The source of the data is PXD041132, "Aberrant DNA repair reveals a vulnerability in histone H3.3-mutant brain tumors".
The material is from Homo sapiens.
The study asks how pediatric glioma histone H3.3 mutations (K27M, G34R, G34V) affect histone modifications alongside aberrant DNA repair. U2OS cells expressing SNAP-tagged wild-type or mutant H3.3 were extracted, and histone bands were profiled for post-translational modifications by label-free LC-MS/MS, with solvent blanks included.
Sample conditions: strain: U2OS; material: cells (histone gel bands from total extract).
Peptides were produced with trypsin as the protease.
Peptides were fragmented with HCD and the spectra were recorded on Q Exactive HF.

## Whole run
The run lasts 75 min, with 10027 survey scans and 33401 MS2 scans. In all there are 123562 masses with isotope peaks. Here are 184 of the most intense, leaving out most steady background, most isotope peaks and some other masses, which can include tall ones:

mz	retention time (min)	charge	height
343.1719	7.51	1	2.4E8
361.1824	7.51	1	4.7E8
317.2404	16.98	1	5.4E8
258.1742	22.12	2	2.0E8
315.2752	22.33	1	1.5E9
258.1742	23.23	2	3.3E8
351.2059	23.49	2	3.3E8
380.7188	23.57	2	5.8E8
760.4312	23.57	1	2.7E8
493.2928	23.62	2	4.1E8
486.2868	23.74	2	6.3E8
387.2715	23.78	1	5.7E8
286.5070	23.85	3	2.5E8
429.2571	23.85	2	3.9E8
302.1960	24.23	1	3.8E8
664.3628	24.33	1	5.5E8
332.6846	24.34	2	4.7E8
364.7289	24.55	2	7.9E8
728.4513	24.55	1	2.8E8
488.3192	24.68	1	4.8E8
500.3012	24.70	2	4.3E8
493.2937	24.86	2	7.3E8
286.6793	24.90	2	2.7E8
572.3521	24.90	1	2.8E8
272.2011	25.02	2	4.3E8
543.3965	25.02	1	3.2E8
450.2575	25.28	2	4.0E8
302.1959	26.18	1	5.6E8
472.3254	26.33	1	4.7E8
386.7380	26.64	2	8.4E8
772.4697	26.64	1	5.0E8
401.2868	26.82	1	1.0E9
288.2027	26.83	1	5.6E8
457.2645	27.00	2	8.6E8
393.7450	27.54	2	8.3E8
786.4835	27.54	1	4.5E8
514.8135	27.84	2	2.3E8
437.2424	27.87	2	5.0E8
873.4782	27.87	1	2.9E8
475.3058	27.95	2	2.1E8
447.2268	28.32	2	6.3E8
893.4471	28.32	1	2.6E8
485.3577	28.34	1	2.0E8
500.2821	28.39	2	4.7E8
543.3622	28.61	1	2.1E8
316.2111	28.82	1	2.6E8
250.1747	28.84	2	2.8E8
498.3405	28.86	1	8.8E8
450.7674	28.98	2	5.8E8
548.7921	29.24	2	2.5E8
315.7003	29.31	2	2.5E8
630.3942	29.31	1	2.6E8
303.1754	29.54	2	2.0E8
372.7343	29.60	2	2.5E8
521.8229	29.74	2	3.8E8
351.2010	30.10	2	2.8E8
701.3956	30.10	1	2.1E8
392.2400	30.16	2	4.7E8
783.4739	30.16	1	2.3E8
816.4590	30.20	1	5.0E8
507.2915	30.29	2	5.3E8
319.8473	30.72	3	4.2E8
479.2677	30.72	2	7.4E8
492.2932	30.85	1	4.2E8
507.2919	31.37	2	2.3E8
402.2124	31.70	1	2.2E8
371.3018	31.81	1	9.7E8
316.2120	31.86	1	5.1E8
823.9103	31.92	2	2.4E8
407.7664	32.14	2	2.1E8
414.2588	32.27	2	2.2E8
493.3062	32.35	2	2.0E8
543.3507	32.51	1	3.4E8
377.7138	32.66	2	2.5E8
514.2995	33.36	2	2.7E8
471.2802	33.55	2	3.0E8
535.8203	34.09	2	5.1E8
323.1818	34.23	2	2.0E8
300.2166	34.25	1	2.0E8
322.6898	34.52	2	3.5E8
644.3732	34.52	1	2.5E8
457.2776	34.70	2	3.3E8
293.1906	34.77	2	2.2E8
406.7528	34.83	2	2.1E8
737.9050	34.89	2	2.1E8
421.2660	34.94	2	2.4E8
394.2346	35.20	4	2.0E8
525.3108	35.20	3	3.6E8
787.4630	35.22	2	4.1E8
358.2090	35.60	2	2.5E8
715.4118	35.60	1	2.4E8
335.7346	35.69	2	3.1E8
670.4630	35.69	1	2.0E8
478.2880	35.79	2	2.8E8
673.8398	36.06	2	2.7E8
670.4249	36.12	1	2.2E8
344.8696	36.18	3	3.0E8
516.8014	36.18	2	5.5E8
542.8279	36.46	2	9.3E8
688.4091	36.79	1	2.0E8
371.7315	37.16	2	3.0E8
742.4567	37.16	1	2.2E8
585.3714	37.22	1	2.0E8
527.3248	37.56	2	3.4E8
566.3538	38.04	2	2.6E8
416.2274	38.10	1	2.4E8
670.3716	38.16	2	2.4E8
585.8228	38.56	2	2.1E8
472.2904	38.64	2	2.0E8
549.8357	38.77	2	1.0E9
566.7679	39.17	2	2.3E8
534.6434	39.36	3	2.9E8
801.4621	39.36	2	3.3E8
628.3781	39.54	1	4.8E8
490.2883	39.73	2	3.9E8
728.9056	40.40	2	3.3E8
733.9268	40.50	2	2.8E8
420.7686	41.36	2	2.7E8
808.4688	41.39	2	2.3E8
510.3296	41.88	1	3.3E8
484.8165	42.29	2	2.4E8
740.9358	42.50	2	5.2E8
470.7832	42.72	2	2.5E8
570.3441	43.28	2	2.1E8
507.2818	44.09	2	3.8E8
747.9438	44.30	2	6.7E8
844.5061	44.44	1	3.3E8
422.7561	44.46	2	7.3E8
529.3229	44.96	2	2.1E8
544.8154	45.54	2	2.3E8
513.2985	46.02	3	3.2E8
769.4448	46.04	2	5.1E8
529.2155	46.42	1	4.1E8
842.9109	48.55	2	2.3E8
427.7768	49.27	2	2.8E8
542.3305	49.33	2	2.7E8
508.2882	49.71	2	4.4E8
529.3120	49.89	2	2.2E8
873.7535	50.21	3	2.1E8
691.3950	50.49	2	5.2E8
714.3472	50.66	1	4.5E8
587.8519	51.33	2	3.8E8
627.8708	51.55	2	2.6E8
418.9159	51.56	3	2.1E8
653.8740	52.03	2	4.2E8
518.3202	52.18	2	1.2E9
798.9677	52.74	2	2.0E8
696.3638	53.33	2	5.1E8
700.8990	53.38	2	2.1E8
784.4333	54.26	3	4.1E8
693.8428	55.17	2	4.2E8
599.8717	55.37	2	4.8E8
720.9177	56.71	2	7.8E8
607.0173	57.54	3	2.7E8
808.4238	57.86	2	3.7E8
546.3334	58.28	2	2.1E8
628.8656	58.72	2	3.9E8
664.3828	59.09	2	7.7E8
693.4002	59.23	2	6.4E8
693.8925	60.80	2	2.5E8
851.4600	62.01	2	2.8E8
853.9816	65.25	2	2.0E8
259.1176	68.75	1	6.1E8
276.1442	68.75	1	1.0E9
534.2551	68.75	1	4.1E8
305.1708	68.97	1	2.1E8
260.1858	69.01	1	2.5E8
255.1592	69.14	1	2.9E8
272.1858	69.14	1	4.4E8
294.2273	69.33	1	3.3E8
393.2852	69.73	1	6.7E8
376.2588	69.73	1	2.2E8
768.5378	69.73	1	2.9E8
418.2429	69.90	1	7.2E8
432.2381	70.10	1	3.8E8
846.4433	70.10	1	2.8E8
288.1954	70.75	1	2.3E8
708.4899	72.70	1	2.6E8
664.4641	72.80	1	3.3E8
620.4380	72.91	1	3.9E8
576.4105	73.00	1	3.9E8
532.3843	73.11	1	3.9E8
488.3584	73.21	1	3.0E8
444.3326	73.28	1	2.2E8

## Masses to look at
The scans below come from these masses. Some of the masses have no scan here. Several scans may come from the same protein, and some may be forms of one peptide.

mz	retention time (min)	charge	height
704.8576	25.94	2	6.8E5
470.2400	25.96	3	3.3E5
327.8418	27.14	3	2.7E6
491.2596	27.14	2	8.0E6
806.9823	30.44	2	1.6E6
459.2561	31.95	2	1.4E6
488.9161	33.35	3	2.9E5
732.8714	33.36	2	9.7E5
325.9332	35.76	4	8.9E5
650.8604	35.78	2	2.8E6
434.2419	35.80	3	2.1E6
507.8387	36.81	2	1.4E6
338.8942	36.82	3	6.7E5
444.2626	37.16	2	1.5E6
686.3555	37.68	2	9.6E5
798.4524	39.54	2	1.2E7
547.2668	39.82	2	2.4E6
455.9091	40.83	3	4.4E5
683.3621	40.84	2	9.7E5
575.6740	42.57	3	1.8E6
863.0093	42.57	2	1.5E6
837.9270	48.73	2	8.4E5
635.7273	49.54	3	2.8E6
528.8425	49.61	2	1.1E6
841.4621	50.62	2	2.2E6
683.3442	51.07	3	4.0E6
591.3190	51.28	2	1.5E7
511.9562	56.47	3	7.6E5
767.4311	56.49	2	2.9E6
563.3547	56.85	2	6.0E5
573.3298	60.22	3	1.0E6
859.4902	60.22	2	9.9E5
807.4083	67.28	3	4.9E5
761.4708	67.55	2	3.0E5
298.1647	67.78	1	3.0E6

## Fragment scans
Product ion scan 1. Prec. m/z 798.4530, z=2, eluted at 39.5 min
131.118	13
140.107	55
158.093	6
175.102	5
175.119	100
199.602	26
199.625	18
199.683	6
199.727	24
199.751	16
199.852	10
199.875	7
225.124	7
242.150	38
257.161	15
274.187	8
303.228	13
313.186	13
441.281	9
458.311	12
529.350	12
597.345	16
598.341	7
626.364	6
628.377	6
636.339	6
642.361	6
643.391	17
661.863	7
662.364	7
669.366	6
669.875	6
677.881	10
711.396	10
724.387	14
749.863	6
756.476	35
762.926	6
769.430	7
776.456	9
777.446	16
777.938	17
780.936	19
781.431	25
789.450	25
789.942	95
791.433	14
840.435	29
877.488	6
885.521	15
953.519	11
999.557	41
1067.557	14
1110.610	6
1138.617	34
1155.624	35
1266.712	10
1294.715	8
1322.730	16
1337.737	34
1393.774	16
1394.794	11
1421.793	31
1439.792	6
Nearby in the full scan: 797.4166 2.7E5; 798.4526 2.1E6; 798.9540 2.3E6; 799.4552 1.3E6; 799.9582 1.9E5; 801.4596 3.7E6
Marked peaks: 175.119 y1 +R, 274.187 y2 +V, 458.311 y3 +K[+56.0262], 529.350 y4 +A, 643.391 y5 +N, 756.476 y6 +L, 885.521 y7 +E, 999.557 y8 +N, 642.361 y10^2 +QR, 677.881 y11^2 +A, 242.150 b2 +LQ, 313.186 b3 +A, 597.345 b5 +QR, 711.396 b6 +N, 840.435 b7 +E, 953.519 b8 +L, 1067.557 b9 +N, 1138.617 b10 +A, 1322.730 b11 +K[+56.0262], 661.863 b11^2, 1421.793 b12 +V, 158.093 y1-NH3, 257.161 y2-NH3, 441.281 y3-NH3, 626.364 y5-NH3, 1266.712 y10-NH3, 1337.737 y11-NH3, 669.366 y11-NH3^2, 225.124 b2-NH3, 1110.610 a10, 789.450 p-H2O^2, 789.942 p-NH3^2, 662.364 b11^2 isotope
Peptide call: LQAQRNELNAK[+56.0262]VR, good
Protein: 26S proteasome regulatory subunit 8 (PSMC5, P62195)

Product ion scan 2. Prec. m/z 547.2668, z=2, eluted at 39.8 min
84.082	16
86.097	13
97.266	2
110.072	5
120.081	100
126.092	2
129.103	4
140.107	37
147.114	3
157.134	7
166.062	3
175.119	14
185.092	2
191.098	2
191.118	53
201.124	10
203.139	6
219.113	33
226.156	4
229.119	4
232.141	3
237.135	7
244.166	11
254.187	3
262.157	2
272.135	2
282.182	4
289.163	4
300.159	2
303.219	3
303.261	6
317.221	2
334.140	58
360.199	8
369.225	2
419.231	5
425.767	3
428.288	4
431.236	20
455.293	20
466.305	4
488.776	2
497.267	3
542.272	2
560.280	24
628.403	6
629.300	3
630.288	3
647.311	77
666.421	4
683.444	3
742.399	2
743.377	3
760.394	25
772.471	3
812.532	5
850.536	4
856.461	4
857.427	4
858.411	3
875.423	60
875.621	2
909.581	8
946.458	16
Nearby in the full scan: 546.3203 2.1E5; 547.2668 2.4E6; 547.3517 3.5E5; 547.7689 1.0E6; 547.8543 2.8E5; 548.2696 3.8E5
Marked peaks: 175.119 y1 +R, 289.163 y2 +N, 360.199 y3 +A, 431.236 y4 +A, 560.280 y5 +E, 647.311 y6 +S, 760.394 y7 +L, 875.423 y8 +D, 946.458 y9 +A, 219.113 b2 +FA, 334.140 b3 +D, 272.135 y2-NH3, 542.272 y5-H2O, 629.300 y6-H2O, 630.288 y6-NH3, 191.118 a2, 201.124 internal LS, 229.119 internal DL, 86.097 immonium L/I, 120.081 immonium F
Peptide call: FADLSEAANR, firm
Protein: Vimentin (VIM, P08670)

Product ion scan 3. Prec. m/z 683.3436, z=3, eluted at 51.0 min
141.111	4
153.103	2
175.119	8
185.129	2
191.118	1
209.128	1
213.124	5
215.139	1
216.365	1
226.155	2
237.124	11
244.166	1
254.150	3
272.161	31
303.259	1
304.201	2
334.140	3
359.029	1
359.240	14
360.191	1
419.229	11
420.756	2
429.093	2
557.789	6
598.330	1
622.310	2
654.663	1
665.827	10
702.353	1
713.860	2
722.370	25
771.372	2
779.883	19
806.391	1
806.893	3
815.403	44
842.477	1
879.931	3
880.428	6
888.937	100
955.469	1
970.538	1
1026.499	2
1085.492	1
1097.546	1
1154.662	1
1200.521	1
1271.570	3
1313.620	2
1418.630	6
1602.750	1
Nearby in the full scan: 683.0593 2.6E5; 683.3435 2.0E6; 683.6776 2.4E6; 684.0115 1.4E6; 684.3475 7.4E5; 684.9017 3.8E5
Marked peaks: 175.119 y1 +R, 359.240 y3 +AL, 702.353 y6 +NND, 557.789 y10^2, 622.310 y11^2 +E, 665.827 y12^2 +S, 722.370 y13^2 +L, 779.883 y14^2 +D, 815.403 y15^2 +A, 888.937 y16^2 +F, 272.161 b2 +SK[+56.0262], 419.229 b3 +F, 955.469 y8-NH3, 1026.499 y9-NH3, 1097.546 y10-NH3, 1313.620 y12-NH3, 713.860 y13-NH3^2, 771.372 y14-NH3^2, 806.391 y15-H2O^2, 806.893 y15-NH3^2, 879.931 y16-H2O^2, 880.428 y16-NH3^2, 254.150 b2-H2O, 237.124 b4-NH3^2, 244.166 a2, 185.129 internal AL, 334.140 internal FAD
Peptide call: SK[+56.0262]FADLSEAANRNNDALR, good
Protein: Vimentin (VIM, P08670)

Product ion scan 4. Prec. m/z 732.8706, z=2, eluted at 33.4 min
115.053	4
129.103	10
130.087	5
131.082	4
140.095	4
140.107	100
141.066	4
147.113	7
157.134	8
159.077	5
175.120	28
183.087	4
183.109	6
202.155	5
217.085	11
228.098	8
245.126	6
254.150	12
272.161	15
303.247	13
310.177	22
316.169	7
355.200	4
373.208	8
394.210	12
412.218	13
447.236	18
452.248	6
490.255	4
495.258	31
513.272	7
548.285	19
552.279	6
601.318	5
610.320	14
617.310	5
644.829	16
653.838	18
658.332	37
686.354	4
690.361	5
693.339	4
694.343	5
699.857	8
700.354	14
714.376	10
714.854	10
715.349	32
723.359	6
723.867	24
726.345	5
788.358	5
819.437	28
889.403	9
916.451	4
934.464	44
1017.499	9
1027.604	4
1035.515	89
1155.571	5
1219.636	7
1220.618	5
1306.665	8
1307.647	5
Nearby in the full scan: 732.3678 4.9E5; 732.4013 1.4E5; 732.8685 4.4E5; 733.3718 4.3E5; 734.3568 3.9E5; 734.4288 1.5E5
Marked peaks: 147.113 y1 +K, 310.177 y2 +Y, 447.236 y3 +H, 548.285 y4 +T, 819.437 y6 +SK[+56.0262], 934.464 y7 +D, 1035.515 y8 +T, 1219.636 y9 +K[+56.0262], 610.320 y9^2, 1306.665 y10 +S, 653.838 y10^2, 159.077 b2 +GT, 1155.571 b10, 129.103 y1-H2O, 130.087 y1-NH3, 916.451 y7-H2O, 1017.499 y8-H2O, 601.318 y9-H2O^2, 644.829 y10-H2O^2, 141.066 b2-H2O, 228.098 b3-H2O, 412.218 b4-H2O, 513.272 b5-H2O, 131.082 a2, 723.867 p-H2O^2, 217.085 internal TD, 254.150 internal SK[+56.0262]-H2O, 272.161 internal SK[+56.0262], 355.200 internal TSK[+56.0262]-H2O, 373.208 internal TSK[+56.0262]
Peptide call: GTSK[+56.0262]TDSK[+56.0262]THYK, good
Protein: Serine/arginine-rich splicing factor 10 (SRSF10, O75494)

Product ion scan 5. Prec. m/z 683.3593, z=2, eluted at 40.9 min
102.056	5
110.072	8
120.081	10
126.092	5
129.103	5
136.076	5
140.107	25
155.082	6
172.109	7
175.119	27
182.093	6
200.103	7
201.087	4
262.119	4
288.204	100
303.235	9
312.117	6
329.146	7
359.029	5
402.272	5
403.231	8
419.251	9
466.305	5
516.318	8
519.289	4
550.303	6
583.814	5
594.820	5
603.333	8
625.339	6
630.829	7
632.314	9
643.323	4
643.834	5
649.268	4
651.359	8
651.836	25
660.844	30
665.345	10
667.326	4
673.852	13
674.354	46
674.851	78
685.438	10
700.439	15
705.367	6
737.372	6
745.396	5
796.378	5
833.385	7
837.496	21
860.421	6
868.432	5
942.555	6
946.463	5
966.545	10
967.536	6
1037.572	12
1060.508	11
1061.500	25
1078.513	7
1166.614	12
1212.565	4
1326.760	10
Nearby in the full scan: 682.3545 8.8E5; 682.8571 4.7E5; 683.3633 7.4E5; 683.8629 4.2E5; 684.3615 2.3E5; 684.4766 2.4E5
Marked peaks: 175.119 y1 +R, 288.204 y2 +L, 403.231 y3 +D, 516.318 y4 +I, 700.439 y5 +K[+56.0262], 837.496 y6 +H, 419.251 y6^2, 966.545 y7 +E, 1037.572 y8 +A, 519.289 y8^2, 1166.614 y9 +E, 583.814 y9^2, 200.103 b2 +QA, 329.146 b3 +E, 1078.513 b9, 182.093 b2-H2O, 312.117 b3-NH3, 833.385 b7-NH3, 946.463 b8-NH3, 1060.508 b9-H2O, 1061.500 b9-NH3, 172.109 a2, 674.354 p-H2O^2, 674.851 p-NH3^2, 201.087 internal AE, 550.303 internal HK[+56.0262]ID, 102.056 immonium E, 110.072 immonium H
Peptide call: QAEAEHK[+56.0262]IDLR, good
Protein: Catechol O-methyltransferase domain-containing protein 1 (COMTD1, Q86VU5)

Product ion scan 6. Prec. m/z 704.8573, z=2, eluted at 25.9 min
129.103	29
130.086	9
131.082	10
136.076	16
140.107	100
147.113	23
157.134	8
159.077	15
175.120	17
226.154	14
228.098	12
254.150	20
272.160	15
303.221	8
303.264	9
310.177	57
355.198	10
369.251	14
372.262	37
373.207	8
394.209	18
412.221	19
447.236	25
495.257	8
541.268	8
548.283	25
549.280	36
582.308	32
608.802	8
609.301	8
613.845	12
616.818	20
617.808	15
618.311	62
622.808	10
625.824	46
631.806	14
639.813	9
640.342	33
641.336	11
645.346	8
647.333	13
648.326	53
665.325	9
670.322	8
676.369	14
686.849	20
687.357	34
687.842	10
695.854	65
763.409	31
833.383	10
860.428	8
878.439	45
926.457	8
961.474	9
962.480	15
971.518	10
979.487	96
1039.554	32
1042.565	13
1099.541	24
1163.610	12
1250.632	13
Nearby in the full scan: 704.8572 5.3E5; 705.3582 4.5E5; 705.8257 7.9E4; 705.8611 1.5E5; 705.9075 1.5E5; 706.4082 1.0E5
Compared with scan 4, the neutral mass is about 56.03 Da lighter. The peaks in common include that scan's b2, y1, y2, y3 and y4. Shifted by that mass: scan 4's b10 to 1099.541, y6 to 763.409, y7 to 878.439, y8 to 979.487, y9 to 1163.610.
Marked peaks: 147.113 y1 +K, 310.177 y2 +Y, 447.236 y3 +H, 548.283 y4 +T, 763.409 y6 +SK, 878.439 y7 +D, 979.487 y8 +T, 1163.610 y9 +K[+56.0262], 582.308 y9^2, 1250.632 y10 +S, 625.824 y10^2, 159.077 b2 +GT, 962.480 b9, 1099.541 b10 +H, 631.806 b11^2 +Y, 129.103 y1-H2O, 130.086 y1-NH3, 373.207 y6-H2O^2, 860.428 y7-H2O, 961.474 y8-H2O, 616.818 y10-H2O^2, 228.098 b3-H2O, 412.221 b4-H2O, 541.268 b10-H2O^2, 131.082 a2, 695.854 p-H2O^2, 254.150 internal SK[+56.0262]-H2O, 272.160 internal SK[+56.0262], 136.076 immonium Y
Peptide call: GTSK[+56.0262]TDSKTHYK, good
Protein: Serine/arginine-rich splicing factor 10 (SRSF10, O75494)

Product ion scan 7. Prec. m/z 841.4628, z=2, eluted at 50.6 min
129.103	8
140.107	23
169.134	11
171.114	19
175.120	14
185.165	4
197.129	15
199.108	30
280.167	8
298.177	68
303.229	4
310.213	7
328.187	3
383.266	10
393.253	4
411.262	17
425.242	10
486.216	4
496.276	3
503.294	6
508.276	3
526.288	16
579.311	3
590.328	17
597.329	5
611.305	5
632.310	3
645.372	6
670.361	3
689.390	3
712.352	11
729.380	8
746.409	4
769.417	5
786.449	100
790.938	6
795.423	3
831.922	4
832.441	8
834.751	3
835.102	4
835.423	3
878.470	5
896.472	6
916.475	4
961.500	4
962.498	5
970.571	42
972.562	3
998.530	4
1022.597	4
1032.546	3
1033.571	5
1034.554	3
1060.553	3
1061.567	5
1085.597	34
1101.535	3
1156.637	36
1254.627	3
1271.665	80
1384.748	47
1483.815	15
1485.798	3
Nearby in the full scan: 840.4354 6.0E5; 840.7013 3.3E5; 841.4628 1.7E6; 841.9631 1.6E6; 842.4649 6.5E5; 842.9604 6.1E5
Marked peaks: 175.120 y1 +R, 503.294 y4 +SQL, 590.328 y5 +S, 689.390 y6 +V, 786.449 y7 +P, 970.571 y8 +K[+56.0262], 1085.597 y9 +D, 1156.637 y10 +A, 1271.665 y11 +D, 1384.748 y12 +I, 1483.815 y13 +V, 790.938 y14^2 +P, 199.108 b2 +TP, 298.177 b3 +V, 411.262 b4 +I, 526.288 b5 +D, 597.329 b6 +A, 712.352 b7 +D, 896.472 b8 +K[+56.0262], 769.417 y7-NH3, 1254.627 y11-NH3, 280.167 b3-H2O, 393.253 b4-H2O, 508.276 b5-H2O, 579.311 b6-H2O, 878.470 b8-H2O, 171.114 a2, 383.266 a4, 169.134 internal PV-CO, 197.129 internal PV, 310.213 internal PVI, 328.187 internal VID, 425.242 internal PVID, 496.276 internal DK[+56.0262]PV, 611.305 internal PVIDAD
Peptide call: TPVIDADK[+56.0262]PVSSQLR, good
Protein: Cytoplasmic dynein 1 heavy chain 1 (DYNC1H1, Q14204)

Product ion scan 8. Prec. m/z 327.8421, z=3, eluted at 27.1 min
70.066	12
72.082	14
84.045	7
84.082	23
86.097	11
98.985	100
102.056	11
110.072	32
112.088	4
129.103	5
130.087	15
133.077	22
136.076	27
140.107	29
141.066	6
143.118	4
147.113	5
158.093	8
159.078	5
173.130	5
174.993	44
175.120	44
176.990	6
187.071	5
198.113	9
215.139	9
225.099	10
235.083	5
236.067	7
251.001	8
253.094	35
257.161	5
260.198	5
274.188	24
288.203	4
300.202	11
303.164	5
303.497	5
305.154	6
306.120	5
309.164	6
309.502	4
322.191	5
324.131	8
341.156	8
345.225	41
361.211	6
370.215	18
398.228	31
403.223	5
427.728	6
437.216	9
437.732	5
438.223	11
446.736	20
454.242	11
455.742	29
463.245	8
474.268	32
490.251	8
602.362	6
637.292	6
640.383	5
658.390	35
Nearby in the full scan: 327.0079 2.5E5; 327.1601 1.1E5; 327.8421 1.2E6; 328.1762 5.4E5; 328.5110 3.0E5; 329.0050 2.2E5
Marked peaks: 175.120 y1 +R, 274.188 y2 +V, 345.225 y3 +A, 474.268 y4 +E, 658.390 y5 +K[+56.0262], 398.228 y6^2 +H, 455.742 y7^2 +D, 187.071 b2 +AD, 324.131 b3 +H, 637.292 b5 +K[+56.0262]E, 158.093 y1-NH3, 257.161 y2-NH3, 640.383 y5-H2O, 446.736 y7-H2O^2, 306.120 b3-H2O, 159.078 a2, 437.216 internal DHK[+56.0262], 72.082 immonium V, 84.045 immonium E-H2O, 102.056 immonium E, 110.072 immonium H, 112.088 immonium R-NH3
Peptide call: ADHK[+56.0262]EAVR, good
Protein: Nucleoporin Nup43 (NUP43, Q8NFH3)

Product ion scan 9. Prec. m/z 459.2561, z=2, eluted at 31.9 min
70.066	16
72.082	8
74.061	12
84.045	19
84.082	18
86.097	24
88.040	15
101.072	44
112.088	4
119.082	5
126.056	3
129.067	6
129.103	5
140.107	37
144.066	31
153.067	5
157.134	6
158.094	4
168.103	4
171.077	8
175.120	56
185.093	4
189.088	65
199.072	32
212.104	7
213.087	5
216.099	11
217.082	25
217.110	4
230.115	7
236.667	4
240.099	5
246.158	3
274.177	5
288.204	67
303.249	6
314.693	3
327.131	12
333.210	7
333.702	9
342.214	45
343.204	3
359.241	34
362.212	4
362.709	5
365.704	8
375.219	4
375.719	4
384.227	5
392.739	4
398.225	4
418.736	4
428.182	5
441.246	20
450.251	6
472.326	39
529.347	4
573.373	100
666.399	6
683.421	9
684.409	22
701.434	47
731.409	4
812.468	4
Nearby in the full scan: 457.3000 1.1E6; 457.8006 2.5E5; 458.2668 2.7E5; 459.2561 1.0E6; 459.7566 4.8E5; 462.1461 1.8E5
Marked peaks: 175.120 y1 +R, 359.241 y2 +K[+56.0262], 472.326 y3 +L, 573.373 y4 +T, 701.434 y5 +Q, 217.082 b2 +DT, 158.094 y1-NH3, 342.214 y2-NH3, 683.421 y5-H2O, 684.409 y5-NH3, 392.739 y6-H2O^2, 199.072 b2-H2O, 327.131 b3-H2O, 428.182 b4-H2O, 88.040 a1, 189.088 a2, 450.251 p-H2O^2, 212.104 internal TQ-H2O, 230.115 internal TQ, 74.061 immonium T, 84.045 immonium Q-NH3, 86.097 immonium L/I, 101.072 immonium Q, 112.088 immonium R-NH3
Peptide call: DTQTLK[+56.0262]R, good
Protein: N-acetyltaurine hydrolase (PTER, Q96BW5)

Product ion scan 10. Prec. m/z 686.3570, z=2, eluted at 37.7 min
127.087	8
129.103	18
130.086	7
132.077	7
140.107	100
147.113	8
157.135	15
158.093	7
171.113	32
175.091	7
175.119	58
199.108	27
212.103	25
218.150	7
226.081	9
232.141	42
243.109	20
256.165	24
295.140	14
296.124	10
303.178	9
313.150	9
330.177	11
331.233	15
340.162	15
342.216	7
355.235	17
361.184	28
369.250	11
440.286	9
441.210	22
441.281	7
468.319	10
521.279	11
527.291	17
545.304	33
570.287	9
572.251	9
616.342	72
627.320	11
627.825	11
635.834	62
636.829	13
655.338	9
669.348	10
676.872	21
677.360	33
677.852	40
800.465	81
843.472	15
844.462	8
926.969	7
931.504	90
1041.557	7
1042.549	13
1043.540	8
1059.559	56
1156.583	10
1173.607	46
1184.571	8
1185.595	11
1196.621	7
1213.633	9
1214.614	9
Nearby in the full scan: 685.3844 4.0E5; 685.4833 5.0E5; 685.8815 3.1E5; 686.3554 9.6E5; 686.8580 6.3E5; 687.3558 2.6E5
Marked peaks: 175.119 y1 +R, 232.141 y2 +G, 361.184 y3 +E, 545.304 y4 +K[+56.0262], 616.342 y5 +A, 800.465 y6 +K[+56.0262], 931.504 y7 +M, 1059.559 y8 +Q, 1173.607 y9 +N, 635.834 y10^2 +P, 199.108 b2 +TP, 313.150 b3 +N, 441.210 b4 +Q, 572.251 b5 +M, 158.093 y1-NH3, 527.291 y4-H2O, 1041.557 y8-H2O, 521.279 y8-H2O^2, 1156.583 y9-NH3, 627.320 y10-NH3^2, 295.140 b3-H2O, 296.124 b3-NH3, 171.113 a2, 212.103 internal PN, 243.109 internal NQ, 256.165 internal K[+56.0262]A, 340.162 internal PNQ, 440.286 internal K[+56.0262]AK[+56.0262], 627.825 y10-NH3^2 isotope
Peptide call: TPNQMK[+56.0262]AK[+56.0262]EGR, good
Protein: Serine/arginine-rich splicing factor 10 (SRSF10, O75494)

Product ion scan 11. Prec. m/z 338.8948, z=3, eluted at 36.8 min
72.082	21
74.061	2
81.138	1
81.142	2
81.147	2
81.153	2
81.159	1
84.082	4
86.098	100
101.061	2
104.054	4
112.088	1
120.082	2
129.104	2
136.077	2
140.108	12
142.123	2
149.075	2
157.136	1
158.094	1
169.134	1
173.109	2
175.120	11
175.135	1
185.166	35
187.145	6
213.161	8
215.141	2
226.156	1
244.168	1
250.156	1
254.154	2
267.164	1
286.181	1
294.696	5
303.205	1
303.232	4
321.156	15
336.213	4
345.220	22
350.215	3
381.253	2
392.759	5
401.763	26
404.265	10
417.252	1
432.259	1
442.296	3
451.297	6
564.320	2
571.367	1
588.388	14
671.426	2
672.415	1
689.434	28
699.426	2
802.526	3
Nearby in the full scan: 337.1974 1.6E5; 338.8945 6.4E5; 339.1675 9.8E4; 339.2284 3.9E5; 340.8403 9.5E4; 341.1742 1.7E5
Marked peaks: 175.120 y1 +R, 404.265 y3 +TK, 588.388 y4 +K[+56.0262], 294.696 y4^2, 689.434 y5 +T, 345.220 y5^2, 802.526 y6 +L, 401.763 y6^2, 451.297 y7^2 +V, 213.161 b2 +IV, 158.094 y1-NH3, 286.181 y4-NH3^2, 671.426 y5-H2O, 672.415 y5-NH3, 336.213 y5-H2O^2, 392.759 y6-H2O^2, 442.296 y7-H2O^2, 185.166 a2, 187.145 internal LT-CO, 215.141 internal LT, 72.082 immonium V, 74.061 immonium T, 84.082 immonium K-NH3, 86.098 immonium L/I, 112.088 immonium R-NH3
Peptide call: IVLTK[+56.0262]TKR, good
Protein: NudC domain-containing protein 2 (NUDCD2, Q8WVJ2)

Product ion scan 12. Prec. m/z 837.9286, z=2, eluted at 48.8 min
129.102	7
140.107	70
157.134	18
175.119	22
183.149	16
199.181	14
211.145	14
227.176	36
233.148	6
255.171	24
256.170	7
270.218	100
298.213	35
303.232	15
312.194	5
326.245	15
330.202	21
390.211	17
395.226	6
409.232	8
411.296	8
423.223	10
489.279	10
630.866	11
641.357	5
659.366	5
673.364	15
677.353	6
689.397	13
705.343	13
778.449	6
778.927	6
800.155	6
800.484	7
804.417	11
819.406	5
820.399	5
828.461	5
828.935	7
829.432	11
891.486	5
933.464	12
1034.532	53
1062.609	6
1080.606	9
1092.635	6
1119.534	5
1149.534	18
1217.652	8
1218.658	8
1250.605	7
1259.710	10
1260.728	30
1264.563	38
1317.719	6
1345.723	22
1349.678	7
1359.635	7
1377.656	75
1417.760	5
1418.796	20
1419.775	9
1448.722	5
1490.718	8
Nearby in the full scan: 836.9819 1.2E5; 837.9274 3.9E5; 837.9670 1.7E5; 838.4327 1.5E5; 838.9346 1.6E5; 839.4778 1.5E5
Marked peaks: 175.119 y1 +R, 390.211 y3 +SQ, 489.279 y4 +V, 689.397 y6 +TV, 804.417 y7 +D, 933.464 y8 +E, 1149.534 y10 +DT, 1264.563 y11 +D, 1377.656 y12 +L, 1490.718 y13 +I, 298.213 b2 +K[+56.0262]I, 411.296 b3 +L, 641.357 b5 +DD, 1359.635 y12-H2O, 157.134 a1, 270.218 a2, 828.935 p-H2O^2, 829.432 p-NH3^2, 199.181 internal IL-CO, 227.176 internal IL
Peptide call: K[+56.0262]ILDDTEDTVVSQR, good
Protein: RNA-binding protein 34 (RBM34, P42696)

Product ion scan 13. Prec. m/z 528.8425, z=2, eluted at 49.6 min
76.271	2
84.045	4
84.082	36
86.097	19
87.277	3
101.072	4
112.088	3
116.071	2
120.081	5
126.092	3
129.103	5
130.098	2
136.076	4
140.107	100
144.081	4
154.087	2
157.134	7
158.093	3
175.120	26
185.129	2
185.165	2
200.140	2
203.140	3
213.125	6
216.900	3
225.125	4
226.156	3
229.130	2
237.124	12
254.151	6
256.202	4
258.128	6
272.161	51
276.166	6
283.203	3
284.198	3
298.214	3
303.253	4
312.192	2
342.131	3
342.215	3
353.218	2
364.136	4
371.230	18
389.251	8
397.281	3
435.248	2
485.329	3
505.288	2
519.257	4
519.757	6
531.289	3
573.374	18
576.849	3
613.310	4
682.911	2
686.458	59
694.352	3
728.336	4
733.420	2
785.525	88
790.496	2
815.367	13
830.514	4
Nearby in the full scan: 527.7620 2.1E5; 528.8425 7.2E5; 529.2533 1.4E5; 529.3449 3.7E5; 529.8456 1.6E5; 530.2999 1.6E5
Marked peaks: 175.120 y1 +R, 276.166 y2 +T, 389.251 y3 +L, 573.374 y4 +K[+56.0262], 686.458 y5 +L, 785.525 y6 +V, 485.329 y7^2 +K[+56.0262], 272.161 b2 +SK[+56.0262], 371.230 b3 +V, 158.093 y1-NH3, 254.151 b2-H2O, 353.218 b3-H2O, 256.202 internal K[+56.0262]V-CO, 284.198 internal K[+56.0262]V, 298.214 internal LK[+56.0262], 397.281 internal K[+56.0262]VL, 86.097 immonium L/I, 112.088 immonium R-NH3
Peptide call: SK[+56.0262]VLK[+56.0262]LTR, good
Protein: Ectonucleoside triphosphate diphosphohydrolase 6 (ENTPD6, O75354)

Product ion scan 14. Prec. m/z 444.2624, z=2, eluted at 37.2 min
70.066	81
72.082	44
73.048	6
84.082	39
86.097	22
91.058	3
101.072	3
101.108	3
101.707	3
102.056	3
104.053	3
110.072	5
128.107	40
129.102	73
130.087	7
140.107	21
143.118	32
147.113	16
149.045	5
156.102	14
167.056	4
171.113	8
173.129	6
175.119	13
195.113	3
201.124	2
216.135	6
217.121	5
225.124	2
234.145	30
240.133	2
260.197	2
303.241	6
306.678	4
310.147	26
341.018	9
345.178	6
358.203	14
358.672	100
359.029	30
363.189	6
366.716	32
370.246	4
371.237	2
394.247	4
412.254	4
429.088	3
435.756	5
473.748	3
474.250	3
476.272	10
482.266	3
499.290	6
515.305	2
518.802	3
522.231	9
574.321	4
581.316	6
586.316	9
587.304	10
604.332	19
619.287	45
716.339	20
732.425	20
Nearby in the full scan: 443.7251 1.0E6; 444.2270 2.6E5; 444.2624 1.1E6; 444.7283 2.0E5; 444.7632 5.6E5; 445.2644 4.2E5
Marked peaks: 147.113 y1 +K, 234.145 y2 +S, 363.189 y3 +E, 476.272 y4 +L, 604.332 y6 +GA, 412.254 b4, 129.102 y1-H2O, 130.087 y1-NH3, 216.135 y2-H2O, 217.121 y2-NH3, 345.178 y3-H2O, 586.316 y6-H2O, 587.304 y6-NH3, 394.247 b4-H2O, 72.082 immonium V, 84.082 immonium K-NH3, 86.097 immonium L/I, 101.108 immonium K, 102.056 immonium E
Peptide call: K[+56.0262]VGALESK, good
Protein: Nuclear distribution protein nudE homolog 1 (NDE1, Q9NXR1) (or a close relative)

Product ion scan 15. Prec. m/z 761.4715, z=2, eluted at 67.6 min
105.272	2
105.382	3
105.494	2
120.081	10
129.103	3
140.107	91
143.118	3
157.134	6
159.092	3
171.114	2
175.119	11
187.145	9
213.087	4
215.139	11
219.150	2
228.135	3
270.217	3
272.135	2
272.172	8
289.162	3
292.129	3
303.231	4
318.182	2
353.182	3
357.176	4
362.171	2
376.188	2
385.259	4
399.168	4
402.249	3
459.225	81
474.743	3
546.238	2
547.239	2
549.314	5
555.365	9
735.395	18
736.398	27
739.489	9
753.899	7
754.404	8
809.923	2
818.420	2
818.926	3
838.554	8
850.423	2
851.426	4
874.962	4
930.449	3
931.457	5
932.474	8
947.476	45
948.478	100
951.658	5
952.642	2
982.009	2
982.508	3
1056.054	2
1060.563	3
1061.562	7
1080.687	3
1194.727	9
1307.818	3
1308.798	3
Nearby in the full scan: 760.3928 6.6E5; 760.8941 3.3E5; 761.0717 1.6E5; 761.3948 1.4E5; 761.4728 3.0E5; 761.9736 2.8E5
Marked peaks: 175.119 y1 +R, 272.172 y2 +P, 385.259 y3 +L, 555.365 y5 +GI, 739.489 y6 +K[+56.0262], 838.554 y7 +V, 1080.687 y9 +EL, 1194.727 y10 +N, 1307.818 y11 +I, 215.139 b2 +TL, 187.145 a2
Peptide call: TLINELVK[+56.0262]GILPR, tentative
Protein: Cytoplasmic dynein 1 heavy chain 1 (DYNC1H1, Q14204), if the peptide is right

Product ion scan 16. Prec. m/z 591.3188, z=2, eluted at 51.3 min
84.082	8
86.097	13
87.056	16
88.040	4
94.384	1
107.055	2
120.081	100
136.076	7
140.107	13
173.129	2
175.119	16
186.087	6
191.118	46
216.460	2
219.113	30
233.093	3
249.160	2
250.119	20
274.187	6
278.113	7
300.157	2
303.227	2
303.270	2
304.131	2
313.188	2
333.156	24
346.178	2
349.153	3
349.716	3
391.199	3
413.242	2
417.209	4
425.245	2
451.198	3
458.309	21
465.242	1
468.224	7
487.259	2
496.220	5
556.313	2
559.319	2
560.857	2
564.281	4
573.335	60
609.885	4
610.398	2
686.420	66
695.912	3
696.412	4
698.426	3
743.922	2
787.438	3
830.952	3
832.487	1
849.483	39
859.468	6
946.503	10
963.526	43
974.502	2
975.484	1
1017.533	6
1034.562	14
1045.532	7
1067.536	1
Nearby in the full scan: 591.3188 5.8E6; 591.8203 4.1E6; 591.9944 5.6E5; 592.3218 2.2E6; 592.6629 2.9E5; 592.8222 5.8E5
Marked peaks: 175.119 y1 +R, 274.187 y2 +V, 458.309 y3 +K[+56.0262], 573.335 y4 +D, 686.420 y5 +I, 849.483 y6 +Y, 425.245 y6^2, 963.526 y7 +N, 1034.562 y8 +A, 219.113 b2 +FA, 333.156 b3 +N, 496.220 b4 +Y, 556.313 y4-NH3, 946.503 y7-NH3, 1017.533 y8-NH3, 191.118 a2, 468.224 a4, 186.087 internal AN, 250.119 internal NY-CO, 278.113 internal NY, 300.157 internal DK[+56.0262], 349.153 internal ANY, 391.199 internal NYI, 413.242 internal IDK[+56.0262], 86.097 immonium L/I, 87.056 immonium N, 88.040 immonium D, 120.081 immonium F, 136.076 immonium Y
Peptide call: FANYIDK[+56.0262]VR, good
Protein: Vimentin (VIM, P08670)

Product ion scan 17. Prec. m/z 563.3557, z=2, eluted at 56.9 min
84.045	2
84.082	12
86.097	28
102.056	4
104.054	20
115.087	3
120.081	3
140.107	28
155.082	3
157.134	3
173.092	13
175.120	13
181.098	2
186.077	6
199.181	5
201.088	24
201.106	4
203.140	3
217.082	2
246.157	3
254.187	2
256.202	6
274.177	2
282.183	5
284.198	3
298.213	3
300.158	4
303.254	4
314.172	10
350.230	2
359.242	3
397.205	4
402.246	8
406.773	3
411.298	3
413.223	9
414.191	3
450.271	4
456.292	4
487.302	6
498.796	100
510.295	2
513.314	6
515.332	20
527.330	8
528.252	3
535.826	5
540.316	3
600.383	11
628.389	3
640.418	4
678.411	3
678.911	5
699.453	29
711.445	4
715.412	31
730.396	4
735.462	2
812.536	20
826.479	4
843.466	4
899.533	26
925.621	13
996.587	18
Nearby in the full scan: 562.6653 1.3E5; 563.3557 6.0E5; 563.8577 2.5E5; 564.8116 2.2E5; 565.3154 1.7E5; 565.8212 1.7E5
Marked peaks: 175.120 y1 +R, 402.246 y3 +NL, 515.332 y4 +I, 699.453 y5 +K[+56.0262], 350.230 y5^2, 812.536 y6 +L, 406.773 y6^2, 925.621 y7 +L, 201.088 b2 +AE, 314.172 b3 +L, 173.092 a2, 411.298 internal LLK[+56.0262], 84.045 immonium E-H2O, 86.097 immonium L/I, 102.056 immonium E
Peptide call: AELLK[+56.0262]INLR, good
Protein: Katanin p60 ATPase-containing subunit A-like 1 (KATNAL1, Q9BW62)

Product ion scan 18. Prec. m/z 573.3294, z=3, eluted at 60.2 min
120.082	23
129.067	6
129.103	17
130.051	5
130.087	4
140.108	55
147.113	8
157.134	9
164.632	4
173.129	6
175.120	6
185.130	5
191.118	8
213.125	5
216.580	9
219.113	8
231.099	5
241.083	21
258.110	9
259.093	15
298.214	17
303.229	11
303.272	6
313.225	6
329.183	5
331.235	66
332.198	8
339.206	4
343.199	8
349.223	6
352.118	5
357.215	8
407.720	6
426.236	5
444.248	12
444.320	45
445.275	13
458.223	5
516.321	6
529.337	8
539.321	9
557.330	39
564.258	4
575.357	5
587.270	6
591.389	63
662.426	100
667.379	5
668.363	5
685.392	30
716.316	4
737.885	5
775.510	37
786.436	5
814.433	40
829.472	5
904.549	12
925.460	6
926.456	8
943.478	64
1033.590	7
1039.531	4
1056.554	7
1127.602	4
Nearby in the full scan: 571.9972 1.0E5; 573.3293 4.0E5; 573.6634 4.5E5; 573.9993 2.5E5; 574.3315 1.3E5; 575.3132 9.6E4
Marked peaks: 147.113 y1 +K, 331.235 y2 +K[+56.0262], 444.320 y3 +L, 591.389 y4 +F, 662.426 y5 +A, 775.510 y6 +I, 904.549 y7 +E, 1033.590 y8 +E, 357.215 b3 +KVE, 444.248 b4 +S, 557.330 b5 +L, 685.392 b6 +Q, 343.199 b6^2, 814.433 b7 +E, 407.720 b7^2, 943.478 b8 +E, 1056.554 b9 +I, 1127.602 b10 +A, 786.436 b13^2 +FLK[+56.0262], 129.103 y1-H2O, 130.087 y1-NH3, 313.225 y2-H2O, 339.206 b3-H2O, 426.236 b4-H2O, 539.321 b5-H2O, 667.379 b6-H2O, 668.363 b6-NH3, 925.460 b8-H2O, 926.456 b8-NH3, 1039.531 b9-NH3, 529.337 a5, 157.134 internal IA-CO, 185.130 internal IA, 191.118 internal AF-CO, 219.113 internal AF, 231.099 internal EE-CO, 241.083 internal EE-H2O, 258.110 internal QE, 259.093 internal EE, 298.214 internal LK[+56.0262], 329.183 internal SLQ, 332.198 internal IAF, 458.223 internal ESLQ, 516.321 internal AFLK[+56.0262], 120.082 immonium F
Peptide call: KVESLQEEIAFLK[+56.0262]K, good
Protein: Vimentin (VIM, P08670)

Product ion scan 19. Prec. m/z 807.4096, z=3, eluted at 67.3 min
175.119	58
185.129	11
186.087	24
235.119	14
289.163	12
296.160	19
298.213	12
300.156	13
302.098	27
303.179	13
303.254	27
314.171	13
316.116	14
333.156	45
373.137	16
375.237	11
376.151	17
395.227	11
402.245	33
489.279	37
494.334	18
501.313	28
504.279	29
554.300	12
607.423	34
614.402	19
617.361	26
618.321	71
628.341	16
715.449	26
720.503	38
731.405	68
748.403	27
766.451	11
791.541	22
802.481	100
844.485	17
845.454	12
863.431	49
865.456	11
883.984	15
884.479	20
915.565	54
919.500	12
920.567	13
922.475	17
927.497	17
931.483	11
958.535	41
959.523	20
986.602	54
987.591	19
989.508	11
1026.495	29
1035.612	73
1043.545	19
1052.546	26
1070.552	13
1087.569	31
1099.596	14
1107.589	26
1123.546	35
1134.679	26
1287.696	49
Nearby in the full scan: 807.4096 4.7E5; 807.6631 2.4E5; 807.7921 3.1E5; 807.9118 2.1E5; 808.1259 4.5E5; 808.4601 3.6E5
Marked peaks: 175.119 y1 +R, 303.179 y2 +Q, 402.245 y3 +V, 489.279 y4 +S, 618.321 y5 +E, 731.405 y6 +L, 844.485 y7 +L, 958.535 y8 +N, 1087.569 y9 +E, 186.087 b2 +NA, 333.156 b3 +F, 1070.552 y9-NH3
Peptide call: NAFLESELDEK[+56.0262]ENLLESVQR with an M+1 precursor, good
Protein: Nuclear distribution protein nudE homolog 1 (NDE1, Q9NXR1)

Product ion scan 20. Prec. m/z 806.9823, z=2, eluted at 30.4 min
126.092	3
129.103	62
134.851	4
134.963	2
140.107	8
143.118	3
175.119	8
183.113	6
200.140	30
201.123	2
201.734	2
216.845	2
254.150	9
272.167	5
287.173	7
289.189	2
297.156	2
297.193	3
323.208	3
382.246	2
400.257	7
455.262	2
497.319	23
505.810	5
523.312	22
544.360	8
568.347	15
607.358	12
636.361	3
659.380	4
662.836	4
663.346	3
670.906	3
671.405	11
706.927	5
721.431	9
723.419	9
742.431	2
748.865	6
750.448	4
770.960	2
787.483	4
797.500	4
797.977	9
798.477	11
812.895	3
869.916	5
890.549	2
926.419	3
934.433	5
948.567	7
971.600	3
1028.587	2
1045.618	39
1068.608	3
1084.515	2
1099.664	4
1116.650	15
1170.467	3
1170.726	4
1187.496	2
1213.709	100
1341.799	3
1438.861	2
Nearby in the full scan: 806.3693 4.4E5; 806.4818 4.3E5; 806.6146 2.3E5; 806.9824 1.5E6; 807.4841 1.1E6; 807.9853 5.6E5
Marked peaks: 497.319 y4, 723.419 y6 +PE, 948.567 y8 +PK, 1045.618 y9 +P, 523.312 y9^2, 1341.799 y12 +KPA, 671.405 y12^2, 706.927 y13^2 +A, 750.448 y14^2 +S, 201.123 b2 +LS, 400.257 b4 +AK, 568.347 b6 +PA, 890.549 b9 +PPK, 1116.650 b11 +PE, 1213.709 b12 +P, 607.358 b12^2, 129.103 y1-H2O, 1028.587 y9-NH3, 183.113 b2-H2O, 254.150 b3-H2O, 382.246 b4-H2O, 797.977 p-H2O^2, 798.477 p-NH3^2, 200.140 internal AK, 287.173 internal SAK, 297.193 internal AKP, 323.208 internal PPK
Peptide call: LSAKPAPPKPEPRPK, fair; else LSAKPAPPKPEPKPR, speculative
The fragments do not clearly separate these candidates.

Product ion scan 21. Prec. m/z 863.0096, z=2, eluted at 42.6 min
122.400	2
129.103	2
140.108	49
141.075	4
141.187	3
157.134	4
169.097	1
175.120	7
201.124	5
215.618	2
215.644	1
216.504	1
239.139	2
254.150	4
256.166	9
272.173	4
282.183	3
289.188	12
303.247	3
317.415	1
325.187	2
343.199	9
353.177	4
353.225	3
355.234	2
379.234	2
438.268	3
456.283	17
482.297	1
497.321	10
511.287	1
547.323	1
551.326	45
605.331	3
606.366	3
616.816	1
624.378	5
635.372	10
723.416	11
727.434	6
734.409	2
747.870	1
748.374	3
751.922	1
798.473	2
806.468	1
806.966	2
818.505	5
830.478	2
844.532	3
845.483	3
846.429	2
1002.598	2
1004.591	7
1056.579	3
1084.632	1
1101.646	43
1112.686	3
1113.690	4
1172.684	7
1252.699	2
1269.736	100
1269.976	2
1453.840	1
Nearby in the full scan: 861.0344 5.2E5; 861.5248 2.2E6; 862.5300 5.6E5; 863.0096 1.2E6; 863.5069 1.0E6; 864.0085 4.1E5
Marked peaks: 175.120 y1 +R, 272.173 y2 +P, 497.321 y4 +PK, 723.416 y6 +PE, 1004.591 y8 +PK[+56.0262], 1101.646 y9 +P, 551.326 y9^2, 1172.684 y10 +A, 1269.736 y11 +P, 635.372 y11^2, 806.468 y14^2 +SAK[+56.0262], 201.124 b2 +LS, 456.283 b4 +AK[+56.0262], 624.378 b6 +PA, 1002.598 b9 +PPK[+56.0262], 1453.840 b13, 727.434 b13^2, 1252.699 y11-NH3, 254.150 b3-H2O, 438.268 b4-H2O, 606.366 b6-H2O, 169.097 internal PA, 256.166 internal AK[+56.0262], 282.183 internal K[+56.0262]P, 325.187 internal SAK[+56.0262]-H2O, 343.199 internal SAK[+56.0262], 379.234 internal PPK[+56.0262], 547.323 internal PAPPK[+56.0262], 605.331 internal PPK[+56.0262]PE, 806.966 y14^2 isotope
Peptide call: LSAK[+56.0262]PAPPK[+56.0262]PEPKPR, good
Protein: High mobility group nucleosome-binding domain-containing protein 3 (HMGN3, Q15651)

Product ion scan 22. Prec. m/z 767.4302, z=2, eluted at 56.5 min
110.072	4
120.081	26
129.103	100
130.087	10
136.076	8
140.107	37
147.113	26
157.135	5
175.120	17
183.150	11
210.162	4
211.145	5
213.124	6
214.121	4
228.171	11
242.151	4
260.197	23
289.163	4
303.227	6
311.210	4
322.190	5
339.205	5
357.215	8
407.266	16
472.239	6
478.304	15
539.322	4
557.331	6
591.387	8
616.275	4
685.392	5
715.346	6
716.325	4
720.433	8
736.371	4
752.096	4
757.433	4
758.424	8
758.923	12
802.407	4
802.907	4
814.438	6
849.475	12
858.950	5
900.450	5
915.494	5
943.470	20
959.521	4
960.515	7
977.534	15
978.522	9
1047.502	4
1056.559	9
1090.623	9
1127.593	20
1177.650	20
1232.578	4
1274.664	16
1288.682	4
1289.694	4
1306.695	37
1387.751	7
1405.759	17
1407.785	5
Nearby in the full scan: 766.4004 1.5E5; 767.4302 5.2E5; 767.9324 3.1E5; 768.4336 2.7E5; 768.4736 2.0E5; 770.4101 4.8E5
Relative to scan 18, this peptide measures about 184.12 Da lighter. Recurring here: scan 18's b3, b5, b6, b7, b8, b9, b10 and y1. Shifted by that mass: scan 18's y3 to 260.197 (y2 here), y4 to 407.266 (y3 here), y5 to 478.304 (y4 here), y6 to 591.387 (y5 here), y7 to 720.433 (y6 here).
Marked peaks: 147.113 y1 +K, 260.197 y2 +L, 407.266 y3 +F, 478.304 y4 +A, 591.387 y5 +I, 720.433 y6 +E, 849.475 y7 +E, 977.534 y8 +Q, 1090.623 y9 +L, 1177.650 y10 +S, 1306.695 y11 +E, 1405.759 y12 +V, 228.171 b2 +KV, 357.215 b3 +E, 557.331 b5 +SL, 685.392 b6 +Q, 814.438 b7 +E, 943.470 b8 +E, 472.239 b8^2, 1056.559 b9 +I, 1127.593 b10 +A, 1274.664 b11 +F, 1387.751 b12 +L, 129.103 y1-H2O, 130.087 y1-NH3, 959.521 y8-H2O, 960.515 y8-NH3, 1288.682 y11-H2O, 210.162 b2-H2O, 211.145 b2-NH3, 339.205 b3-H2O, 539.322 b5-H2O, 758.424 p-H2O^2, 758.923 p-NH3^2, 242.151 internal LQ, 120.081 immonium F, 1289.694 y11-H2O isotope
Peptide call: KVESLQEEIAFLK, firm
Protein: Vimentin (VIM, P08670)

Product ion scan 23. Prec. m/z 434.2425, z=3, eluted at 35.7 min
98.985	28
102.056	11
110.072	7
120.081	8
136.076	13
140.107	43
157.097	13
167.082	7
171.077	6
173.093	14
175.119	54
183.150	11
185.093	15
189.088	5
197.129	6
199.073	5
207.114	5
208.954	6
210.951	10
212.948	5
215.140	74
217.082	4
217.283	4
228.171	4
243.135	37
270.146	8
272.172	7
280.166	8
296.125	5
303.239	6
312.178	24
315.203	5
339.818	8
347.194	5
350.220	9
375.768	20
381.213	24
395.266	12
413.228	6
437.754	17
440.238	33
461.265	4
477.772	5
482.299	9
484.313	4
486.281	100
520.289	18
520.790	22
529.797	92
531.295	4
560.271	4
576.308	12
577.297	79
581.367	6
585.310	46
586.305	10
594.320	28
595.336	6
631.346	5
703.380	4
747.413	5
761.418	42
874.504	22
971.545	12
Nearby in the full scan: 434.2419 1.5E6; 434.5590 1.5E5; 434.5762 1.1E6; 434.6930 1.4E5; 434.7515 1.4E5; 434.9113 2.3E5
Marked peaks: 175.119 y1 +R, 312.178 y2 +H, 440.238 y3 +Q, 577.297 y4 +H, 761.418 y5 +K[+56.0262], 381.213 y5^2, 874.504 y6 +L, 437.754 y6^2, 486.281 y7^2 +P, 529.797 y8^2 +S, 594.320 y9^2 +E, 243.135 b2 +IE, 560.271 y4-NH3, 477.772 y7-NH3^2, 520.790 y8-H2O^2, 585.310 y9-H2O^2, 215.140 a2, 157.097 internal SP-CO, 167.082 internal SP-H2O, 185.093 internal SP, 189.088 internal ES-CO, 199.073 internal ES-H2O, 217.082 internal ES, 395.266 internal PLK[+56.0262], 482.299 internal SPLK[+56.0262], 102.056 immonium E, 110.072 immonium H
Peptide call: IESPLK[+56.0262]HQHR, good
Protein: mRNA export factor RAE1 (RAE1, P78406)

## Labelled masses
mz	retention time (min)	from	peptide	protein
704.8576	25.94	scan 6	GTSK[+56.0262]TDSKTHYK	SRSF10
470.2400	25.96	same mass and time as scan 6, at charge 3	GTSK[+56.0262]TDSKTHYK	SRSF10
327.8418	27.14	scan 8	ADHK[+56.0262]EAVR	NUP43
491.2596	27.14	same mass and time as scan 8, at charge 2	ADHK[+56.0262]EAVR	NUP43
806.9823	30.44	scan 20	LSAKPAPPKPEPRPK (uncertain)	-
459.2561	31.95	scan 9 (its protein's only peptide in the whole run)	DTQTLK[+56.0262]R	PTER (rests on one peptide)
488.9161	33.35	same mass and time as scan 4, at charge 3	GTSK[+56.0262]TDSK[+56.0262]THYK	SRSF10
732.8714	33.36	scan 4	GTSK[+56.0262]TDSK[+56.0262]THYK	SRSF10
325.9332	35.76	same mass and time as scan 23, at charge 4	IESPLK[+56.0262]HQHR	RAE1
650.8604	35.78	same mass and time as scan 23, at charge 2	IESPLK[+56.0262]HQHR	RAE1
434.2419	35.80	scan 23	IESPLK[+56.0262]HQHR	RAE1
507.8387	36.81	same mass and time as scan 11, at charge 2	IVLTK[+56.0262]TKR	NUDCD2
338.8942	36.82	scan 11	IVLTK[+56.0262]TKR	NUDCD2
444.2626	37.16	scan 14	K[+56.0262]VGALESK	NDE1 (or a close relative)
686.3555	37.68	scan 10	TPNQMK[+56.0262]AK[+56.0262]EGR	SRSF10
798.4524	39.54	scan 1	LQAQRNELNAK[+56.0262]VR	PSMC5
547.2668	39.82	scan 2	FADLSEAANR	VIM
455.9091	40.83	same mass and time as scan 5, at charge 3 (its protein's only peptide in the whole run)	QAEAEHK[+56.0262]IDLR	COMTD1 (rests on one peptide)
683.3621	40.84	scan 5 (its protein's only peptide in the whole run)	QAEAEHK[+56.0262]IDLR	COMTD1 (rests on one peptide)
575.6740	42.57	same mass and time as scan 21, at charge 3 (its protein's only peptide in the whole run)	LSAK[+56.0262]PAPPK[+56.0262]PEPKPR	HMGN3 (rests on one peptide)
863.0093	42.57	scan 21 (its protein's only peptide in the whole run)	LSAK[+56.0262]PAPPK[+56.0262]PEPKPR	HMGN3 (rests on one peptide)
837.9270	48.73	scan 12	K[+56.0262]ILDDTEDTVVSQR	RBM34
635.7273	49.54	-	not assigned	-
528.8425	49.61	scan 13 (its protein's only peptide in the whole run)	SK[+56.0262]VLK[+56.0262]LTR	ENTPD6 (rests on one peptide)
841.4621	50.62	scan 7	TPVIDADK[+56.0262]PVSSQLR	DYNC1H1
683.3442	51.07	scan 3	SK[+56.0262]FADLSEAANRNNDALR	VIM
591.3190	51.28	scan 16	FANYIDK[+56.0262]VR	VIM
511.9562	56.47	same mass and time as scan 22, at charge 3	KVESLQEEIAFLK	VIM
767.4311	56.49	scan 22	KVESLQEEIAFLK	VIM
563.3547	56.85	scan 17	AELLK[+56.0262]INLR	KATNAL1
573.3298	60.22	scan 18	KVESLQEEIAFLK[+56.0262]K	VIM
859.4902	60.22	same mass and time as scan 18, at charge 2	KVESLQEEIAFLK[+56.0262]K	VIM
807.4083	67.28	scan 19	NAFLESELDEK[+56.0262]ENLLESVQR with an M+1 precursor	NDE1
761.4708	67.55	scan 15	TLINELVK[+56.0262]GILPR (only a guess)	DYNC1H1, if the peptide is right
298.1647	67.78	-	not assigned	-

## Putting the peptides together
- Scans 2, 3, 16, 18 and 22: 5 peptides of Vimentin (VIM, P08670). These scans cover residues 114-122, 223-236 and 293-310 of its 466 residues.
- Scans 4, 6 and 10: 2 peptides of Serine/arginine-rich splicing factor 10 (SRSF10, O75494). These scans cover residues 92-102 and 207-218 of its 262 residues.
- Scans 14 and 19: 2 peptides of Nuclear distribution protein nudE homolog 1 (NDE1, Q9NXR1). These scans cover residues 149-168 and 263-270 of its 335 residues. 1 of the peptides could also come from a close relative.